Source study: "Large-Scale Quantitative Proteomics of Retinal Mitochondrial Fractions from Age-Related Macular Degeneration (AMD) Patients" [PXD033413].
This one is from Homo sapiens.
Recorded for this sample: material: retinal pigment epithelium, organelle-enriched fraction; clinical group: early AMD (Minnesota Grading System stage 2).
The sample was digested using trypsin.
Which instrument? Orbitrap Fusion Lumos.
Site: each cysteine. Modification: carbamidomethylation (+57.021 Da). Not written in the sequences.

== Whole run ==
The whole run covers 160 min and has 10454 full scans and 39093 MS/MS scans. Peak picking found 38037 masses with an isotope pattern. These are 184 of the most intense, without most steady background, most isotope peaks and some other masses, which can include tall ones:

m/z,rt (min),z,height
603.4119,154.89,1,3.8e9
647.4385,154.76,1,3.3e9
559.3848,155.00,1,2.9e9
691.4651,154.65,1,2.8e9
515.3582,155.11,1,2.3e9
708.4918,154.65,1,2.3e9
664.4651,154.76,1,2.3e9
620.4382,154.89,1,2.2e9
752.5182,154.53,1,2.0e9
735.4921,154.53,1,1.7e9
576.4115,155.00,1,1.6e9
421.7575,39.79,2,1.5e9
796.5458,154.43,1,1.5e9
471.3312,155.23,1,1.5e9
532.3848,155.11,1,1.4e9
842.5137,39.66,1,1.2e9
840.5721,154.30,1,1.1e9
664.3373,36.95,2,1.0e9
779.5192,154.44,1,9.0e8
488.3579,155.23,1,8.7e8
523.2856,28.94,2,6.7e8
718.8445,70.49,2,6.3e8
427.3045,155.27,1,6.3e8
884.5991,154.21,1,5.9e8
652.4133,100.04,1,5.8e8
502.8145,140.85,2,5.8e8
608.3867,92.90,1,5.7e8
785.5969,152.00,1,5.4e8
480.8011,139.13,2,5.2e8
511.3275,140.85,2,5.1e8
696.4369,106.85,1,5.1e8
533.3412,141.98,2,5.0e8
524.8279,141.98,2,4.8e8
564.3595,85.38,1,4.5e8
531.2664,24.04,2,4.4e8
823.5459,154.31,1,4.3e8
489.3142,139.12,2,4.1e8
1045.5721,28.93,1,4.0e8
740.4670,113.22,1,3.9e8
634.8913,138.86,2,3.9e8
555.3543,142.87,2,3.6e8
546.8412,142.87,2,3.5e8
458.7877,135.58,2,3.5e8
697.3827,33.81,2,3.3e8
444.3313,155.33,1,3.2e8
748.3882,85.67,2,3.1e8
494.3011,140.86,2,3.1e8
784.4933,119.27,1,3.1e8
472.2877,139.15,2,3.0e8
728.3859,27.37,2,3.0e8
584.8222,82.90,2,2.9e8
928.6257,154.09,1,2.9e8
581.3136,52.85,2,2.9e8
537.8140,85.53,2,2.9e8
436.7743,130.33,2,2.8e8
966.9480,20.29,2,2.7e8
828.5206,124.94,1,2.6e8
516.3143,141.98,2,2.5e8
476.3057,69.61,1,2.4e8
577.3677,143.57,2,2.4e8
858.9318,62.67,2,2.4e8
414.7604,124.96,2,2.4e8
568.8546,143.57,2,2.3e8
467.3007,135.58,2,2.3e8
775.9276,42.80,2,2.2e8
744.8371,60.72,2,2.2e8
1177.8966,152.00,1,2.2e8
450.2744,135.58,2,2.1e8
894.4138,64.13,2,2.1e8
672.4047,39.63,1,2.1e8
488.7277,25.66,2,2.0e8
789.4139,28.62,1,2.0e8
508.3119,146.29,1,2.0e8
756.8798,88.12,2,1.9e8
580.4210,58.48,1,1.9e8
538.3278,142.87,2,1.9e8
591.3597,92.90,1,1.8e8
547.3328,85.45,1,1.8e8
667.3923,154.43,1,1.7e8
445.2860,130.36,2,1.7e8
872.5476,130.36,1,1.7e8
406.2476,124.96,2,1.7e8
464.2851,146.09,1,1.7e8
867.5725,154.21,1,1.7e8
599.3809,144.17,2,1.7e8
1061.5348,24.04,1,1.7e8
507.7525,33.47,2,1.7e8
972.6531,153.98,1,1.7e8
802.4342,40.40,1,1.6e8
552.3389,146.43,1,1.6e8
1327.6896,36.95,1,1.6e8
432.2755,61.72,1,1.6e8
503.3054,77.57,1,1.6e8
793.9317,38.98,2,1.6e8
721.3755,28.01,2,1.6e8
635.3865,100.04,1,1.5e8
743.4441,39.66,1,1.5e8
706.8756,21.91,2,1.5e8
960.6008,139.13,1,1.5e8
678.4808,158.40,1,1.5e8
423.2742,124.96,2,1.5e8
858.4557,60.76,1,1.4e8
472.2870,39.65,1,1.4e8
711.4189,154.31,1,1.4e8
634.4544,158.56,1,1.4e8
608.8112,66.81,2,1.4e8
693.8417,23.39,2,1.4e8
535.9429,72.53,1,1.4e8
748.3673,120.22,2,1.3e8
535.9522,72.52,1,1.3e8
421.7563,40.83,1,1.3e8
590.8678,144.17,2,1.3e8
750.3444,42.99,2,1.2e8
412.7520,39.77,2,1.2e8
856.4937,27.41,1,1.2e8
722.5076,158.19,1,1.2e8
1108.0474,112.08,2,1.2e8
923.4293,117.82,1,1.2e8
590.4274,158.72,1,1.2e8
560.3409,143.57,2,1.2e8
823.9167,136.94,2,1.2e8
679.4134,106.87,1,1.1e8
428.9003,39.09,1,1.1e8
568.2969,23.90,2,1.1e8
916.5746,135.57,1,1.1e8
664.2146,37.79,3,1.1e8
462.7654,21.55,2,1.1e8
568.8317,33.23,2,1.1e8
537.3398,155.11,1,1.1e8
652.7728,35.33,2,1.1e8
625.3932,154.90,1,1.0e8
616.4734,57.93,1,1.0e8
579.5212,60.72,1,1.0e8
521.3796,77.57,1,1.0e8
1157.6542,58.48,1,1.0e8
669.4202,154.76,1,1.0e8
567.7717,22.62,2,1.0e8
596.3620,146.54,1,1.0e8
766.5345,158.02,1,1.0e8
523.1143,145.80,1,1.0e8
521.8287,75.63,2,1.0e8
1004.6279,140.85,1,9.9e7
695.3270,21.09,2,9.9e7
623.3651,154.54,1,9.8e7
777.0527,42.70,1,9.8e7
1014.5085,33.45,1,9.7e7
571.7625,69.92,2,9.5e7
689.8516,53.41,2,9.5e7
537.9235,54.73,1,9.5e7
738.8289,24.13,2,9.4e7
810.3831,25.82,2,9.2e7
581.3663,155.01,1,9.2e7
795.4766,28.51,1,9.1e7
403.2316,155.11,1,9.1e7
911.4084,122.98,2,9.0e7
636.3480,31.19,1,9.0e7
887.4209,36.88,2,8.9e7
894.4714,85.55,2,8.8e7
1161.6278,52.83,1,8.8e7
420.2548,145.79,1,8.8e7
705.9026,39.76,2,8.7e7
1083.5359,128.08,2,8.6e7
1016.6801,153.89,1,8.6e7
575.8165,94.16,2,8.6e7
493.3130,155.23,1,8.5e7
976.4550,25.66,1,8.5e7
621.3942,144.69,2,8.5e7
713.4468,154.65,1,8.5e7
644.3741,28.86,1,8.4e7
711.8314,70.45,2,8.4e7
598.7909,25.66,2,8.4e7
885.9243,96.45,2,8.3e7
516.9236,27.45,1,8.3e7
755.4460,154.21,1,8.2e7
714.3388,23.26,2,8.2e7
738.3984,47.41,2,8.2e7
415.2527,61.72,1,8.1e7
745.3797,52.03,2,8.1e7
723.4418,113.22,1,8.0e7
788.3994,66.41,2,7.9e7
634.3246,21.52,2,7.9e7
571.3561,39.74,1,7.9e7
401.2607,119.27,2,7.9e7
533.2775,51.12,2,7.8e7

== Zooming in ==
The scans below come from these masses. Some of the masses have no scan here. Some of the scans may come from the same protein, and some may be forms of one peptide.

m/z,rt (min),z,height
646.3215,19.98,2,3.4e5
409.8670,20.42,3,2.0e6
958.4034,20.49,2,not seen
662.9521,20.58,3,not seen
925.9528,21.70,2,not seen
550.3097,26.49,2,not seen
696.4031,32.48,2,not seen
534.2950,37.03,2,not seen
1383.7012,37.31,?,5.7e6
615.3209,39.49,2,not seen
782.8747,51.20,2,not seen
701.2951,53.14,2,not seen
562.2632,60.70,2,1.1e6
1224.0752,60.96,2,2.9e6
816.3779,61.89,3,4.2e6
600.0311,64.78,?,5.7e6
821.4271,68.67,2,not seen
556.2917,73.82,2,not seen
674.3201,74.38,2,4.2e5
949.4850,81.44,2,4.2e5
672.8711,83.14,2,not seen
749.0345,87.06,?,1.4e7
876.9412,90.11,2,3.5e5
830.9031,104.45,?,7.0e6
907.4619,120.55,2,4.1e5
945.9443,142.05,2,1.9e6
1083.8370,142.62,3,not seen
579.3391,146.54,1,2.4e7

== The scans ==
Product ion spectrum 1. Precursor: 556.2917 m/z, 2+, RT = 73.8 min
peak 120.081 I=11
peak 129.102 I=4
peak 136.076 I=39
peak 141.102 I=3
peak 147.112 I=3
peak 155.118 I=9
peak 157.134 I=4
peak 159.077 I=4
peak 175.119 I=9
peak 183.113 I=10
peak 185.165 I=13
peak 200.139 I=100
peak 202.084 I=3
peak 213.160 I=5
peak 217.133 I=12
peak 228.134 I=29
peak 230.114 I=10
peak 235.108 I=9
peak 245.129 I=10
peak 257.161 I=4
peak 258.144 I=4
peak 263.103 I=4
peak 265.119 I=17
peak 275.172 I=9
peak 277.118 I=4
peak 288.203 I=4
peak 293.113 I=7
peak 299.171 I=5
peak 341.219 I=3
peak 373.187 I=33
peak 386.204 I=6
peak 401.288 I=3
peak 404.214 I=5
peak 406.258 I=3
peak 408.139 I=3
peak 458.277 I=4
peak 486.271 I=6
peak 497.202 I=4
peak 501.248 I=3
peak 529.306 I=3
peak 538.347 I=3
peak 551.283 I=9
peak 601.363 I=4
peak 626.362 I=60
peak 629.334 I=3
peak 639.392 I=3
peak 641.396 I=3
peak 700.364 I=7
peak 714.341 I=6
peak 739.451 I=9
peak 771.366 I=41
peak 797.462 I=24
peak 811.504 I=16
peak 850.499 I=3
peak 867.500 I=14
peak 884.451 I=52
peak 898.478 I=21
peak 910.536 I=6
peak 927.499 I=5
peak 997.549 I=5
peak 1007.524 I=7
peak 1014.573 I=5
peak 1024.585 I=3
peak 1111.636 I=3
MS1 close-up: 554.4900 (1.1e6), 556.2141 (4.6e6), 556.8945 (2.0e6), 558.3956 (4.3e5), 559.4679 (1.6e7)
Top hit: NIIGYFEQK - near certain, 99%
Fragment matches: 147.112: y_1; 275.172: y_2; 404.214: y_3; 551.283: y_4; 714.341: y_5; 771.366: y_6; 884.451: y_7; 228.134: b_2; 341.219: b_3; 129.102: y_1-H2O; 257.161: y_2-H2O; 258.144: y_2-NH3; 386.204: y_3-H2O; 200.139: a_2; 277.118: internal FE; 497.202: internal GYFE; 120.081: imm(F); 136.076: imm(Y)
Likely also present: YEDFSNLGTTHLLR/3 at m/z 555.94, with 175.119: y_1; 288.203: y_2; 293.113: b_2; 401.288: y_3; 408.139: b_3; 538.347: y_4; 639.392: y_5; 797.462: y_7; 1024.585: y_9

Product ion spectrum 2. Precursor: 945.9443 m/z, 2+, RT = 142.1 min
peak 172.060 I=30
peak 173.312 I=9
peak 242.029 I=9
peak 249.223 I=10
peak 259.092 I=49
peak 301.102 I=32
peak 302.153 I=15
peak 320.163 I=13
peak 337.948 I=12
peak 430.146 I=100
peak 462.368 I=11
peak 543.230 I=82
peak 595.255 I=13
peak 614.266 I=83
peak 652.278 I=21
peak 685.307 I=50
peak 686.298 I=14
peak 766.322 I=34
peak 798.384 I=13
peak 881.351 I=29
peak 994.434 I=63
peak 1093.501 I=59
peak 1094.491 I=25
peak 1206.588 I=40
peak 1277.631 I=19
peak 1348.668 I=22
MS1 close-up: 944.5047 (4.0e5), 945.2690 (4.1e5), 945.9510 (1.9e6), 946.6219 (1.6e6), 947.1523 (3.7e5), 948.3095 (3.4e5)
Top hit: HVEMTSLCAHWQVHR - toss-up, 60%
Fragment matches: 1093.501: y_8; 1206.588: y_9; 685.307: b_6; 798.384: b_7

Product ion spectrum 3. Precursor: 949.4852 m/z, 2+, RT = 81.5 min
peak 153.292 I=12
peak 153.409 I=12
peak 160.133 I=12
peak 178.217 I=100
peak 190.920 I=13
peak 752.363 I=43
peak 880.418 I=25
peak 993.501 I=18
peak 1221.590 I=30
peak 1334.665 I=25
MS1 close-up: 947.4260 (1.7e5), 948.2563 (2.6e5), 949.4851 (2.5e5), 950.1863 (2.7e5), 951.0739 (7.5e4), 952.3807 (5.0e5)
Top hit: VTSYIINNLQPDTTYR - very likely, 90%
Fragment matches: 752.363: y_6; 880.418: y_7; 993.501: y_8; 1221.590: y_10; 1334.665: y_11

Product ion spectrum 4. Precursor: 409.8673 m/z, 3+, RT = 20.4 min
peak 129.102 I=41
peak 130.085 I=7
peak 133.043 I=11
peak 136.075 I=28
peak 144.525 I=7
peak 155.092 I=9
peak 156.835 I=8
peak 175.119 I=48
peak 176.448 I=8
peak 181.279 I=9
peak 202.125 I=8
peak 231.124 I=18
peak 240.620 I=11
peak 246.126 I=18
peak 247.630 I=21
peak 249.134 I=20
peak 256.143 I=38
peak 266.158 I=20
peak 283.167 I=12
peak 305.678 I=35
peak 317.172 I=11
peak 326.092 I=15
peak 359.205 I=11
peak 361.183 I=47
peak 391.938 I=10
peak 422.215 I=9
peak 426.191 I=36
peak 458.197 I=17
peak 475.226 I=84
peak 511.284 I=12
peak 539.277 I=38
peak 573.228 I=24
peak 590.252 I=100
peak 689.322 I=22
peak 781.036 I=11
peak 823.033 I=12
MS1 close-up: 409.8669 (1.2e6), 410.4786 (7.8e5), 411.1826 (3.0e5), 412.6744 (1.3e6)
Top hit: KHCIVDNGER - near certain, 99%
Fragment matches: 175.119: y_1; 361.183: y_3; 475.226: y_4; 590.252: y_5; 689.322: y_6; 266.158: b_2; 426.191: b_3; 539.277: b_4; 458.197: y_4-NH3; 573.228: y_5-NH3; 249.134: b_2-NH3; 511.284: a_4; 133.043: imm(C(cam))

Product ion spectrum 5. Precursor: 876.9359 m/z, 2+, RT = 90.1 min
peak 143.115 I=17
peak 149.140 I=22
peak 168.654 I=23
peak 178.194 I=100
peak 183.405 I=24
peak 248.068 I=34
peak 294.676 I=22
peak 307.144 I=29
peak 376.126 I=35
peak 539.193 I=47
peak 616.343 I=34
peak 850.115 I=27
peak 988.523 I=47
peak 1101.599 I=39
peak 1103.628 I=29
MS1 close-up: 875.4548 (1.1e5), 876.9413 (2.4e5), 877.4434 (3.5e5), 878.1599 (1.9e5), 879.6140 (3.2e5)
Top hit: SCQYILGVESPVICK - near certain, 99%
Fragment matches: 307.144: y_2; 616.343: y_5; 988.523: y_9; 1101.599: y_10; 248.068: b_2; 376.126: b_3; 539.193: b_4

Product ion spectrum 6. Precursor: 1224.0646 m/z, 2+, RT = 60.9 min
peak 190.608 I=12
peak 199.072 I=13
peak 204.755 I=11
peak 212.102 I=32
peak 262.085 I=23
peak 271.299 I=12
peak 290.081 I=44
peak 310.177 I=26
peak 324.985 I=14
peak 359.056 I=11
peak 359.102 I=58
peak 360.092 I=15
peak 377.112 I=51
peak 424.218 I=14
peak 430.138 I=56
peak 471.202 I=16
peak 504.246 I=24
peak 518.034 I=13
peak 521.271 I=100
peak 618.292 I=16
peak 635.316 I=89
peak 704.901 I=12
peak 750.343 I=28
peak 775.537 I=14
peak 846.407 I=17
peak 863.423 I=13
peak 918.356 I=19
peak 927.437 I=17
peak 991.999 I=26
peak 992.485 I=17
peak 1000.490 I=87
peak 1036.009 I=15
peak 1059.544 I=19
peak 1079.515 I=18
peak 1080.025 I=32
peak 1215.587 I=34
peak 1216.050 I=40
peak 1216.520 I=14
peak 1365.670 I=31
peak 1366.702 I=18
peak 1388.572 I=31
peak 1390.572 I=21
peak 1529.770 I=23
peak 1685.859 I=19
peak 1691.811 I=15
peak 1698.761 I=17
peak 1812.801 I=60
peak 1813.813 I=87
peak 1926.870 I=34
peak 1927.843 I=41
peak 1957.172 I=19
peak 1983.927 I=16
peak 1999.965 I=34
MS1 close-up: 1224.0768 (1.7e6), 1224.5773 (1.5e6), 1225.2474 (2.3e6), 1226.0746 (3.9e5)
Top hit: CESAPGCGVWQRPVIDNPNYK - near certain, 99%
Fragment matches: 310.177: y_2; 424.218: y_3; 521.271: y_4; 635.316: y_5; 750.343: y_6; 863.423: y_7; 1059.544: y_9; 1529.770: y_12; 1685.859: y_14; 1999.965: y_17; 1000.490: y_17(2+); 1036.009: y_18(2+); 1079.515: y_19(2+); 290.081: b_2; 377.112: b_3; 918.356: b_9; 1388.572: b_12; 1812.801: b_16; 1926.870: b_17; 504.246: y_4-NH3; 618.292: y_5-NH3; 846.407: y_7-NH3; 991.999: y_17-NH3(2+); 359.102: b_3-H2O; 430.138: b_4-H2O; 262.085: a_2; 212.102: internal NP; 471.202: internal PGCGV; 1080.025: y_19(2+) isotope; 1813.813: b_16 isotope

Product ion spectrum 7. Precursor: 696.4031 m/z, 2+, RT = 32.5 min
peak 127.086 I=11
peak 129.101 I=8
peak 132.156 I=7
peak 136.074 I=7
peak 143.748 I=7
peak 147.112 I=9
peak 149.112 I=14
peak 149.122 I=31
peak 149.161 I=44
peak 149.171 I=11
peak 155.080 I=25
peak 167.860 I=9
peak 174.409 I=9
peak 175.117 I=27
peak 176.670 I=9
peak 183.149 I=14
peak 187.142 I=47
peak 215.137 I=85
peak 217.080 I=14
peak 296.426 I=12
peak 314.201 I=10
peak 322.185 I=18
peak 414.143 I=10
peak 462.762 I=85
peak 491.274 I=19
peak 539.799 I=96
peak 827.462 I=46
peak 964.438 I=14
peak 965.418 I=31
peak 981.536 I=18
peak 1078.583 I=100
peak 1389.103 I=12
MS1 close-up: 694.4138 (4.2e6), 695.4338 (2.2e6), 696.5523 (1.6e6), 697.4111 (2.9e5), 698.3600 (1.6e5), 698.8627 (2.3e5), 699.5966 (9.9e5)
Top hit: TLVPGPPGSSRPVK - very likely, 90%
Fragment matches: 147.112: y_1; 827.462: y_8; 462.762: y_9(2+); 981.536: y_10; 491.274: y_10(2+); 1078.583: y_11; 539.799: y_11(2+); 215.137: b_2; 314.201: b_3; 129.101: y_1-H2O; 187.142: a_2; 127.086: internal PG-CO; 155.080: internal PG

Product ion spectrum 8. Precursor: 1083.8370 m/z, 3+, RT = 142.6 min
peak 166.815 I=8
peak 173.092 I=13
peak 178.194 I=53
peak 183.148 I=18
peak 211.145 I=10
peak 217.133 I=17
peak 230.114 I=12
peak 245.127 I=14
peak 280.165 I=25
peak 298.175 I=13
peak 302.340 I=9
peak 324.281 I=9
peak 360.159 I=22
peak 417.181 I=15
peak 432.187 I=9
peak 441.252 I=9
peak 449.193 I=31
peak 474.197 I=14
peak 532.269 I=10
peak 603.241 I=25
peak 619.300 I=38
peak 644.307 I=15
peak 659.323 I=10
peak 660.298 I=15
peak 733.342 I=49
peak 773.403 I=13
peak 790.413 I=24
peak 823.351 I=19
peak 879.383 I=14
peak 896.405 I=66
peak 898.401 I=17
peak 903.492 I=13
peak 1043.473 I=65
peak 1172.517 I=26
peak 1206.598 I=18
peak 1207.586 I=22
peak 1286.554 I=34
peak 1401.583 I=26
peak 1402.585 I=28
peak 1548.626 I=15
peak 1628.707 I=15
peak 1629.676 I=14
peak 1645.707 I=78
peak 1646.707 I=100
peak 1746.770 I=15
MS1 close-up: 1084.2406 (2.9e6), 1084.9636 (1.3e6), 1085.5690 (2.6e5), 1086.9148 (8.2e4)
Top hit: TAGYGINILGMDPLSTPFDNEFYNGLCNR - near certain, 99%
Fragment matches: 449.193: y_3; 619.300: y_5; 733.342: y_6; 896.405: y_7; 1043.473: y_8; 1172.517: y_9; 1286.554: y_10; 1401.583: y_11; 1645.707: y_13; 823.351: y_13(2+); 1746.770: y_14; 173.092: b_2; 230.114: b_3; 790.413: b_8; 903.492: b_9; 1206.598: b_12; 879.383: y_7-NH3; 432.187: b_5-H2O; 659.323: b_7-H2O; 660.298: b_7-NH3; 183.148: internal PL-CO; 211.145: internal PL; 217.133: internal PF-CO; 245.127: internal PF; 280.165: internal PLS-H2O; 298.175: internal PLS; 417.181: internal LGMD; 474.197: internal PFDN; 603.241: internal PFDNE; 1402.585: y_11 isotope; 1646.707: y_13 isotope

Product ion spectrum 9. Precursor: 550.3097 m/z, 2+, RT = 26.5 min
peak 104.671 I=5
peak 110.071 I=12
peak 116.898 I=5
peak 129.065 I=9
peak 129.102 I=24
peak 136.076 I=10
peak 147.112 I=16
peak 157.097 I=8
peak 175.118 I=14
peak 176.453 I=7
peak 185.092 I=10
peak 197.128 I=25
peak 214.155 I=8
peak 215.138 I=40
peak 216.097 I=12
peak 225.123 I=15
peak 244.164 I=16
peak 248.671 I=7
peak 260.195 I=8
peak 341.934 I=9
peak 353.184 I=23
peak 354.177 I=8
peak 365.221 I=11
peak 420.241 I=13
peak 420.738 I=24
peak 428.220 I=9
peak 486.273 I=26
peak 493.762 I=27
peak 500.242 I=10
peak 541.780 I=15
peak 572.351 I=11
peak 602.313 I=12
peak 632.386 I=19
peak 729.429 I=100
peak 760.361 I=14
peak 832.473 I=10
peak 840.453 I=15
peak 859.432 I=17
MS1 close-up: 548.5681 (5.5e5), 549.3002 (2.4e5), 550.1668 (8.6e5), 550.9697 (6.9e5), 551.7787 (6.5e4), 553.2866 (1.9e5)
Top hit: EIQPPYKPK - likely, 80%
Fragment matches: 147.112: y_1; 244.164: y_2; 632.386: y_5; 729.429: y_6; 365.221: y_6(2+); 129.102: y_1-H2O; 840.453: y_7-NH3; 420.738: y_7-NH3(2+); 225.123: b_2-H2O; 353.184: b_3-H2O; 215.138: a_2; 486.273: internal PPYK; 136.076: imm(Y)

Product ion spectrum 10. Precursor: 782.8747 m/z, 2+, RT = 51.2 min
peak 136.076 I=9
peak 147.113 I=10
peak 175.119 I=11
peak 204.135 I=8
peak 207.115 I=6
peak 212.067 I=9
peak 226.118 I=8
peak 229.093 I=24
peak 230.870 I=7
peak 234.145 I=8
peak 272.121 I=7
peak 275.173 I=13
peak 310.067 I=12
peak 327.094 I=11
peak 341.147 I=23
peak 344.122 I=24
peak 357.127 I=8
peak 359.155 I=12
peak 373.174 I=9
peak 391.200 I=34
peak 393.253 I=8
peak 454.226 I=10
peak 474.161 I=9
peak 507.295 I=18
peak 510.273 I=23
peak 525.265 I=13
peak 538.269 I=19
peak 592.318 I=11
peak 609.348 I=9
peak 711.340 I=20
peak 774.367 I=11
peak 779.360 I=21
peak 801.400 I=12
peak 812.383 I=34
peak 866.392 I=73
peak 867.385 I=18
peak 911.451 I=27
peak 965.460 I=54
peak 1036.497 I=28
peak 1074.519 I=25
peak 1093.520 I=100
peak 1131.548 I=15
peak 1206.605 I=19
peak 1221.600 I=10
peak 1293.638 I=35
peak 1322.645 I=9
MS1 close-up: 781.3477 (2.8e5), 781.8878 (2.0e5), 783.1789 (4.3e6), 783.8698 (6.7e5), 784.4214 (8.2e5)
Top hit: DGVSLGAVSSTEEASR - near certain, 99%
Fragment matches: 175.119: y_1; 779.360: y_7; 866.392: y_8; 965.460: y_9; 1036.497: y_10; 1093.520: y_11; 1206.605: y_12; 1293.638: y_13; 359.155: b_4; 341.147: b_4-H2O; 774.367: prec-NH3(2+)
Likely also present: NNDFYVTGESYAGK/2 at m/z 782.85, with 147.113: y_1; 204.135: y_2; 229.093: b_2; 275.173: y_3; 344.122: b_3; 711.340: y_7; 812.383: y_8; 911.451: y_9; 1074.519: y_10

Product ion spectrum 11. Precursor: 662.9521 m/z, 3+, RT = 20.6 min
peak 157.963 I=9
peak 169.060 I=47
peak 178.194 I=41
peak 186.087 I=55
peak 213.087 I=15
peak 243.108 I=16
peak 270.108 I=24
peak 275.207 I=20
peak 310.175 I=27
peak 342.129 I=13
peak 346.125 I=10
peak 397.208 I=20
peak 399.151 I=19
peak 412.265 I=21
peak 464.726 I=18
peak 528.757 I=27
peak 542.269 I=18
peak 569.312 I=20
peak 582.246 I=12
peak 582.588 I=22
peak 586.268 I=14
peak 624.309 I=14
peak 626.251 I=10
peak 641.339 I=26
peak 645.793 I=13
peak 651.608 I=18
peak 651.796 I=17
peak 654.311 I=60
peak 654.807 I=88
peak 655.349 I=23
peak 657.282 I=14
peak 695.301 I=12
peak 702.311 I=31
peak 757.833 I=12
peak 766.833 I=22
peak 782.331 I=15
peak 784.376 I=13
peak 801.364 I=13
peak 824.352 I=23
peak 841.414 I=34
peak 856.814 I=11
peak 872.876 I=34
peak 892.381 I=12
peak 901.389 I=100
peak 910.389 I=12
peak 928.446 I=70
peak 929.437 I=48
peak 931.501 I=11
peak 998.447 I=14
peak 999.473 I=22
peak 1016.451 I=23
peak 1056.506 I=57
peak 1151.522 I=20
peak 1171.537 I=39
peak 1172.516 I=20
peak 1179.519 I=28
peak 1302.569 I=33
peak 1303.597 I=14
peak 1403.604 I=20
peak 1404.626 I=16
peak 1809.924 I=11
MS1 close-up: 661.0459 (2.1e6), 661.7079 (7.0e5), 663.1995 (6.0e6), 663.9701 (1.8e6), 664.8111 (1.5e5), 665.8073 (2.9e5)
Top hit: GQGPDETMDGASGENEHKK - near certain, 99%
Fragment matches: 275.207: y_2; 412.265: y_3; 655.349: y_5; 841.414: y_7; 928.446: y_8; 464.726: y_8(2+); 999.473: y_9; 1056.506: y_10; 528.757: y_10(2+); 1171.537: y_11; 586.268: y_11(2+); 1302.569: y_12; 1403.604: y_13; 702.311: y_13(2+); 766.833: y_14(2+); 824.352: y_15(2+); 872.876: y_16(2+); 901.389: y_17(2+); 186.087: b_2; 243.108: b_3; 757.833: y_14-H2O(2+); 892.381: y_17-H2O(2+); 169.060: b_2-NH3; 657.282: prec-NH3(3+); 213.087: internal PD; 270.108: internal GPD; 342.129: internal PDE; 346.125: internal DET; 399.151: internal GPDE
Likely also present: QRQEVCQSYK/2 at m/z 663.32, with 310.175: y_2; 397.208: y_3; 542.269: b_4; 641.339: b_5; 801.364: b_6; 1016.451: b_8; 1179.519: b_9

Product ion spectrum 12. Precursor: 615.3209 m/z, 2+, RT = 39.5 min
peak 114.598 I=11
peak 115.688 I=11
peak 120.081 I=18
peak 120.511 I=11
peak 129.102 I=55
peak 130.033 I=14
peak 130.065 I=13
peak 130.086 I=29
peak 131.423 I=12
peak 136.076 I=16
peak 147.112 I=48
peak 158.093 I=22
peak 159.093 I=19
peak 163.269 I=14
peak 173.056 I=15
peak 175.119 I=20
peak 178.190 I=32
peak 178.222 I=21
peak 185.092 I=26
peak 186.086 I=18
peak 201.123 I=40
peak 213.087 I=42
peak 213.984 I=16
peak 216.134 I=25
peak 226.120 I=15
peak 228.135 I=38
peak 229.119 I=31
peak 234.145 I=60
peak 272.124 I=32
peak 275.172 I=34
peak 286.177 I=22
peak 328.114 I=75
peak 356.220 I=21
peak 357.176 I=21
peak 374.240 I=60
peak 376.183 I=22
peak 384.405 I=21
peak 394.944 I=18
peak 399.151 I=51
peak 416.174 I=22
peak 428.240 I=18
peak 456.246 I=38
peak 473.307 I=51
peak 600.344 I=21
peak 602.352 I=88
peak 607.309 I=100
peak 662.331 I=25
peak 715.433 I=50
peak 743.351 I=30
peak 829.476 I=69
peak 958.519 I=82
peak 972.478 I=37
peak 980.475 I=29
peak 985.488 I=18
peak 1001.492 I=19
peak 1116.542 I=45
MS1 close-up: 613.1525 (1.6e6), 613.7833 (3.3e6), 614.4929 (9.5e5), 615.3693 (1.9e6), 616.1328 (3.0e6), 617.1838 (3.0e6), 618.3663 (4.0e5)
Top hit: GDVENIEVVQK - near certain, 99%
Fragment matches: 147.112: y_1; 275.172: y_2; 374.240: y_3; 473.307: y_4; 602.352: y_5; 715.433: y_6; 829.476: y_7; 958.519: y_8; 173.056: b_2; 272.124: b_3; 129.102: y_1-H2O; 130.086: y_1-NH3; 357.176: internal ENI; 456.246: internal VENI

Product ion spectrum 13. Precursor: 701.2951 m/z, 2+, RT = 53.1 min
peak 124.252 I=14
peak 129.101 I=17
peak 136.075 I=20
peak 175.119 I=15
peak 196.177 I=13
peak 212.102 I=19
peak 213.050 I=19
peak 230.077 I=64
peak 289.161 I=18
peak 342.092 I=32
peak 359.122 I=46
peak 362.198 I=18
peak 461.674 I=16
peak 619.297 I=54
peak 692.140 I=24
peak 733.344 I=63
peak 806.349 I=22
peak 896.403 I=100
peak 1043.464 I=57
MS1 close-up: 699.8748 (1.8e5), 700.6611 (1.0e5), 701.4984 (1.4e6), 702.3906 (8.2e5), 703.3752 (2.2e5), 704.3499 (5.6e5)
Against scan 8, the neutral mass is about 1847.91 Da lighter. The peaks in common include that scan's y_5, y_6, y_7 and y_8.
Top hit: DNEFYNGLCNR - near certain, 99%
Fragment matches: 175.119: y_1; 289.161: y_2; 619.297: y_5; 733.344: y_6; 896.403: y_7; 1043.464: y_8; 230.077: b_2; 359.122: b_3; 213.050: b_2-NH3; 342.092: b_3-NH3; 136.075: imm(Y)

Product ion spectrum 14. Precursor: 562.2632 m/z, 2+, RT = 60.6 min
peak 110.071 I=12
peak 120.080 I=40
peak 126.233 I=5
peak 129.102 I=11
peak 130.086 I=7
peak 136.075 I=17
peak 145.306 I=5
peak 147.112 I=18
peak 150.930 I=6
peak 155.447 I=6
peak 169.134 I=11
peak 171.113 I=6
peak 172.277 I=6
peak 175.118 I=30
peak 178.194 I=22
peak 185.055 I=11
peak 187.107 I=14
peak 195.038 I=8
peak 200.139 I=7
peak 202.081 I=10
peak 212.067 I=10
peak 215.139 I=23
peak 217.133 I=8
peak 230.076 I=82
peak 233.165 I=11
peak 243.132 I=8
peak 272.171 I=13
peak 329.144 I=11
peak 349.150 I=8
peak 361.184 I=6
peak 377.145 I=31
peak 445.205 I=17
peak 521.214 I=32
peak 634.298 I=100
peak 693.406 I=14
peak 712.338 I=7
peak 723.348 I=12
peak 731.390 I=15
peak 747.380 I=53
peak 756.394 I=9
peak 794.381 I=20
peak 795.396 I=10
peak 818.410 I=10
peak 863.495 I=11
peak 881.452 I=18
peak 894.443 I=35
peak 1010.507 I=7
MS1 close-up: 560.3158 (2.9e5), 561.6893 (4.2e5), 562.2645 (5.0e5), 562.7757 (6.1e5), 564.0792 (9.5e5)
Top hit: DNFIICADR - near certain, 99%
Fragment matches: 175.118: y_1; 361.184: y_3; 521.214: y_4; 634.298: y_5; 747.380: y_6; 894.443: y_7; 230.076: b_2; 377.145: b_3; 212.067: b_2-H2O; 202.081: a_2; 349.150: a_3; 120.080: imm(F)

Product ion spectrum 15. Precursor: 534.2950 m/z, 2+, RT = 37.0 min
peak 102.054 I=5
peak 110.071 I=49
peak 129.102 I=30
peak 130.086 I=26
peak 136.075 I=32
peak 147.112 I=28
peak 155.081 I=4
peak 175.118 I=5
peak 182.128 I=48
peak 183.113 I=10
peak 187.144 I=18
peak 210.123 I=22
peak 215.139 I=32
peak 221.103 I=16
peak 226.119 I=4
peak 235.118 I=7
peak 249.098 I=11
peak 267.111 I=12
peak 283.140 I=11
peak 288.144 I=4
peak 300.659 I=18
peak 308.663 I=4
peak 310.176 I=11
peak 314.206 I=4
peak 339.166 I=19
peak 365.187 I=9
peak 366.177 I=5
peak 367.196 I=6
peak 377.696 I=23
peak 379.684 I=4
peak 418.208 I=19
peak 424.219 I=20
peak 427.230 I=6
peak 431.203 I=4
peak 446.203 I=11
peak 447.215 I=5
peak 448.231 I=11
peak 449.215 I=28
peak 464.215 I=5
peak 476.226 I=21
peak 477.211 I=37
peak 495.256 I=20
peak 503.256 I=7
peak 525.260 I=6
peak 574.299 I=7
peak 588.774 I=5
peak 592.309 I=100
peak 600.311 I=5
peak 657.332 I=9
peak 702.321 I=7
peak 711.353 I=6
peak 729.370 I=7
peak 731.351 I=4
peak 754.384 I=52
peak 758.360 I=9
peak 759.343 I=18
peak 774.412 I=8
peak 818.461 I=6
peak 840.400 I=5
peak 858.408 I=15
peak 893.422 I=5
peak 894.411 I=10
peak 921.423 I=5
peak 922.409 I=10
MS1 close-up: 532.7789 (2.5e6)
Against scan 7, this peptide measures about 324.22 Da lighter. Recurring here: scan 7's b_2 and b_3. Moved by the same mass, divided by the ion's charge: scan 7's y_8 to 503.256 (y_5 here), y_9(2+) to 300.659 (y_6(2+) here), y_10 to 657.332 (y_7 here), y_11 to 754.384 (y_8 here), y_11(2+) to 377.696 (y_8(2+) here).
Top hit: TLVPGPPGSSR - near certain, 99%
Fragment matches: 175.118: y_1; 503.256: y_5; 600.311: y_6; 300.659: y_6(2+); 657.332: y_7; 754.384: y_8; 377.696: y_8(2+); 427.230: y_9(2+); 215.139: b_2; 314.206: b_3; 187.144: a_2

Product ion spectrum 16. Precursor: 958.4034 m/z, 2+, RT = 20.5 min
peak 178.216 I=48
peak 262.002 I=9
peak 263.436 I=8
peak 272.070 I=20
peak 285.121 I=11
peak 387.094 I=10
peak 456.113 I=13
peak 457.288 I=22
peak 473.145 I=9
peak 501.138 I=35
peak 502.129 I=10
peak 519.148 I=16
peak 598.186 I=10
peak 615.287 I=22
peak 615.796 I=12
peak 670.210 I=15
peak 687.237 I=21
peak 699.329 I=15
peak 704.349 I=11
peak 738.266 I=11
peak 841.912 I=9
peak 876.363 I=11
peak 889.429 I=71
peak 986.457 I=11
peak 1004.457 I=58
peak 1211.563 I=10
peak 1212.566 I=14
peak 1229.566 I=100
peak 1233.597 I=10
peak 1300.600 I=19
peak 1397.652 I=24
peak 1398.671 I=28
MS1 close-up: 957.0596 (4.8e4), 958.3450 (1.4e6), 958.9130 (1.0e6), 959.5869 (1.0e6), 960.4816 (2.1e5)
Top hit: ECDNPAPQN[Deamidated]GGASCPGRK - very likely, 90%
Fragment matches: 457.288: y_4; 704.349: y_6; 889.429: y_9; 1004.457: y_10; 1229.566: y_12; 615.287: y_12(2+); 1300.600: y_13; 1397.652: y_14; 699.329: y_14(2+); 519.148: b_4; 687.237: b_6; 986.457: y_10-H2O; 1211.563: y_12-H2O; 272.070: b_2-H2O; 387.094: b_3-H2O; 501.138: b_4-H2O; 502.129: b_4-NH3; 598.186: b_5-H2O; 670.210: b_6-NH3; 1212.566: y_12-H2O isotope

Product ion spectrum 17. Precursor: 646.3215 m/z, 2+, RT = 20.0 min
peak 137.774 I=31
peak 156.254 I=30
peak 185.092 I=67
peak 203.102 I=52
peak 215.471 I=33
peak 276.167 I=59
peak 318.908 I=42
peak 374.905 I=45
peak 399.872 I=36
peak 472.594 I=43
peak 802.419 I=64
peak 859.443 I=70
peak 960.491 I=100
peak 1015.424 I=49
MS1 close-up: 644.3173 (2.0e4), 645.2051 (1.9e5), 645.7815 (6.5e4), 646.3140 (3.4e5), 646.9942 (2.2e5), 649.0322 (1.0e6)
Top hit: TTETGPDSEVKK - very likely, 90%
Fragment matches: 802.419: y_7; 859.443: y_8; 960.491: y_9; 203.102: b_2; 185.092: b_2-H2O

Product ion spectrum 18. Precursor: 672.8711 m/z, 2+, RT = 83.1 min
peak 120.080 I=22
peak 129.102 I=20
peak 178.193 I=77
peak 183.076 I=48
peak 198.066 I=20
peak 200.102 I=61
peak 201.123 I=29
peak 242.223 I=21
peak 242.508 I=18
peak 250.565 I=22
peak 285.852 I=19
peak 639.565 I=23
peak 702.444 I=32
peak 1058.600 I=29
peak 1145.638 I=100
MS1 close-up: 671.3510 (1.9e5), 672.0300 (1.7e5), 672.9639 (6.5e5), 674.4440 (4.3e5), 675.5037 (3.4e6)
Top hit: AQSENLELLSLK - very likely, 90%
Fragment matches: 702.444: y_6; 1058.600: y_9; 1145.638: y_10; 200.102: b_2; 129.102: y_1-H2O; 183.076: b_2-NH3; 201.123: internal LS

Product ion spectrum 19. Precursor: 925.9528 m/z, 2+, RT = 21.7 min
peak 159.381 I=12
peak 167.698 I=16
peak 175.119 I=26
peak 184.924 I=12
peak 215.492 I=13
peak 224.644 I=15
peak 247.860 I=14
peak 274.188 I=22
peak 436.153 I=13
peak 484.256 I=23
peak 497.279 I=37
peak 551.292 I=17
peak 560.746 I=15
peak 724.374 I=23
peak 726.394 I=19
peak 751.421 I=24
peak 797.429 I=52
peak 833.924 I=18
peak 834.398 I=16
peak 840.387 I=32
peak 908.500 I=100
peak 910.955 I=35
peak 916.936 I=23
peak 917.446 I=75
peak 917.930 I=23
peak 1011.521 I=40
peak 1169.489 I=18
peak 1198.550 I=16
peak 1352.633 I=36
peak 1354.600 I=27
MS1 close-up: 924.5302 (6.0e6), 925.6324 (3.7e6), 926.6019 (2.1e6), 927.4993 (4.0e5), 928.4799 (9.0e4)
Top hit: SPGTRPEDEAEGKPPQR - very likely, 90%
Fragment matches: 175.119: y_1; 497.279: y_4; 1011.521: y_9; 1352.633: y_12; 833.924: y_15(2+); 840.387: b_8; 1169.489: b_11; 1354.600: b_13; 916.936: prec-H2O(2+); 917.446: prec-NH3(2+)

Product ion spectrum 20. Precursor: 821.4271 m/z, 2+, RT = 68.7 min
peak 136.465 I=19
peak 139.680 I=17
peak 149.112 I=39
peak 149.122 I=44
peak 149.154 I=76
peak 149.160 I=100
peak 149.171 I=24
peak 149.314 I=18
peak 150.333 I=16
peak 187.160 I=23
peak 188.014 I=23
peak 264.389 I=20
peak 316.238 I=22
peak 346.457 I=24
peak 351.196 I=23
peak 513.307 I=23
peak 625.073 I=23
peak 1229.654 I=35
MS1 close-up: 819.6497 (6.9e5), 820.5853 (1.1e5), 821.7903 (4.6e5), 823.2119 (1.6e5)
Top hit: not identified

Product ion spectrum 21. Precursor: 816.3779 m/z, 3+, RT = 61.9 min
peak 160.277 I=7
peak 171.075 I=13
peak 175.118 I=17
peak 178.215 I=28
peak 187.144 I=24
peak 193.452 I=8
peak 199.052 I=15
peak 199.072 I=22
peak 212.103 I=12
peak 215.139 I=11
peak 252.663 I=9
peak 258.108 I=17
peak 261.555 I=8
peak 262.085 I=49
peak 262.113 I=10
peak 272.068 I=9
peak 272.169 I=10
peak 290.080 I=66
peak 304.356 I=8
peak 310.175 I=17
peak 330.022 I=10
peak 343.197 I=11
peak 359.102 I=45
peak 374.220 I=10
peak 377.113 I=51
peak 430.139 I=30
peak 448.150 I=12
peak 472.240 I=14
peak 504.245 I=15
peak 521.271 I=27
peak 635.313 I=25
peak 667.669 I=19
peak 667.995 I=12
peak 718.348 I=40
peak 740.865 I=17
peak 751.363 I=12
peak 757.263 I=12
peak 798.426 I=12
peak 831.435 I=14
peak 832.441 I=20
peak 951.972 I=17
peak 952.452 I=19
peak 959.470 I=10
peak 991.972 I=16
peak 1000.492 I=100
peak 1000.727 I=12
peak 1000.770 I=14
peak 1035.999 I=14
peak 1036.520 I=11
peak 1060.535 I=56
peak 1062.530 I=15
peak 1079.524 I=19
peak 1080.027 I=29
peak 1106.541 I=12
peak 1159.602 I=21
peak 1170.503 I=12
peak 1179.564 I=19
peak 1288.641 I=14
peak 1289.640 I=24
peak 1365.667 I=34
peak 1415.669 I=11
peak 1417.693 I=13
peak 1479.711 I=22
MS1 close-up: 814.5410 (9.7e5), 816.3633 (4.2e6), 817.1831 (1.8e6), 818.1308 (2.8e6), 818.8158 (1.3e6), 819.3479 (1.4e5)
Same neutral mass as scan 6, at another charge. The peaks in common include scan 6's b_2, b_3, y_2, y_4, y_5, y_17(2+) and y_19(2+).
Top hit: CESAPGCGVWQRPVIDNPNYK - very likely, 90%
Fragment matches: 310.175: y_2; 521.271: y_4; 635.313: y_5; 951.972: y_16(2+); 1000.492: y_17(2+); 1079.524: y_19(2+); 290.080: b_2; 377.113: b_3; 448.150: b_4; 504.245: y_4-NH3; 991.972: y_17-NH3(2+); 272.068: b_2-H2O; 359.102: b_3-H2O; 430.139: b_4-H2O; 262.085: a_2; 1080.027: y_19(2+) isotope
Likely also present: TLQEVTQLSQEAQR/2 at m/z 815.92, with 175.118: y_1; 215.139: b_2; 343.197: b_3; 472.240: b_4; 718.348: y_6; 831.435: y_7; 1060.535: y_9; 1159.602: y_10; 1288.641: y_11

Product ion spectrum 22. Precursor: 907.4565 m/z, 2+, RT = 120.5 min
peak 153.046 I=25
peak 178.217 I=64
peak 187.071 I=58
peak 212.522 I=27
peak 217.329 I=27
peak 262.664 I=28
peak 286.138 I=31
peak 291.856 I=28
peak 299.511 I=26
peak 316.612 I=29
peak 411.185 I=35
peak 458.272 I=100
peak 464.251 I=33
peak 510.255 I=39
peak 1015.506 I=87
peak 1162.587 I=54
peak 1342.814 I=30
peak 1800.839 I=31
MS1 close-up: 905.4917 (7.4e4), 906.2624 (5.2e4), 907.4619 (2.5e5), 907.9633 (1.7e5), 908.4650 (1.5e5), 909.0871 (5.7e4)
Top hit: [Gln->pyro-Glu]-QLGEVAAFGGSNIEPSVR - very likely, 90%
Fragment matches: 458.272: y_4; 1015.506: y_10; 1162.587: y_11; 411.185: b_4; 510.255: b_5; 187.071: internal GE; 286.138: internal GEV

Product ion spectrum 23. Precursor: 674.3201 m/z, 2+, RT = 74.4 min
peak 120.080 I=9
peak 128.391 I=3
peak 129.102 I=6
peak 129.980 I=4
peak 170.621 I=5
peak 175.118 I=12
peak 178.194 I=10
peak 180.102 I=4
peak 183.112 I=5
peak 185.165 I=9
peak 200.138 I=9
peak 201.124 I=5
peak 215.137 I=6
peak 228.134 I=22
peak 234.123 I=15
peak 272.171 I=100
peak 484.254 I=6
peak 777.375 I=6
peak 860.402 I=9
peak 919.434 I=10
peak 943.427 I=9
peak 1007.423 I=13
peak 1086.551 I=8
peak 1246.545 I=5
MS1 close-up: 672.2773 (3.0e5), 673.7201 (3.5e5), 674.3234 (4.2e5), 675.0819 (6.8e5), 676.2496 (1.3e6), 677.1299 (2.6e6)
Top hit: INLM[Oxidation]DFNPDPR - near certain, 99%
Fragment matches: 175.118: y_1; 272.171: y_2; 484.254: y_4; 860.402: y_7; 1007.423: y_8; 228.134: b_2; 943.427: b_8-H2O; 200.138: a_2; 120.080: imm(F)

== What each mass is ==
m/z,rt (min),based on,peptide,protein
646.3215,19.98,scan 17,TTETGPDSEVKK,EPB41L1
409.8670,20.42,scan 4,KHCIVDNGER,LRP2
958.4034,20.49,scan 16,ECDNPAPQN[Deamidated]GGASCPGRK,C8A
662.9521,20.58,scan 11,GQGPDETMDGASGENEHKK,ITPR1
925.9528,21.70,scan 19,SPGTRPEDEAEGKPPQR,SLC6A6
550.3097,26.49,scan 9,EIQPPYKPK (uncertain),"PRKCB, if the peptide is right"
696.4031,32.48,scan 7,TLVPGPPGSSRPVK,FKBP8
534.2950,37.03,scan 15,TLVPGPPGSSR,FKBP8
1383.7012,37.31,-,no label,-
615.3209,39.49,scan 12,GDVENIEVVQK,LRPPRC
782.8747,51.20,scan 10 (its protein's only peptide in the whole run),DGVSLGAVSSTEEASR,SMIM1 (rests on one peptide)
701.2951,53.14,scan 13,DNEFYNGLCNR,C9
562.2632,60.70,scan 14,DNFIICADR,CANX
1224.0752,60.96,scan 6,CESAPGCGVWQRPVIDNPNYK,CANX
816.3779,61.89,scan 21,CESAPGCGVWQRPVIDNPNYK,CANX
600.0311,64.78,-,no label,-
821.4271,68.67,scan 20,no label,-
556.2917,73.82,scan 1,NIIGYFEQK,ERP44
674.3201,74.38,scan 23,INLM[Oxidation]DFNPDPR,SLC5A5
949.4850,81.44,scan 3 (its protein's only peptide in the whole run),VTSYIINNLQPDTTYR,FNDC3A (rests on one peptide)
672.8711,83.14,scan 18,AQSENLELLSLK,HYCC1
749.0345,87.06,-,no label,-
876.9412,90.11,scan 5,SCQYILGVESPVICK,ERLEC1
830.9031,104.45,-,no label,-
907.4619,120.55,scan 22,[Gln->pyro-Glu]-QLGEVAAFGGSNIEPSVR,UTRN
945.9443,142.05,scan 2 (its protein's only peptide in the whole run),HVEMTSLCAHWQVHR (uncertain),"COL14A1, if the peptide is right (rests on one peptide)"
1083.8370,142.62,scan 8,TAGYGINILGMDPLSTPFDNEFYNGLCNR,C9
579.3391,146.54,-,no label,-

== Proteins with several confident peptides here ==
- Scans 6, 14 and 21: 2 peptides of Calnexin (CANX, P27824). These scans cover residues 360-380 and 436-444 of its 592 residues.
- Scans 7 and 15: 2 peptides of Peptidyl-prolyl cis-trans isomerase FKBP8 (FKBP8, Q14318). These scans cover residues 106-119 of its 412 residues.
- Scans 8 and 13: 2 peptides of Complement component C9 (C9, P02748). These scans cover residues 155-183 of its 559 residues.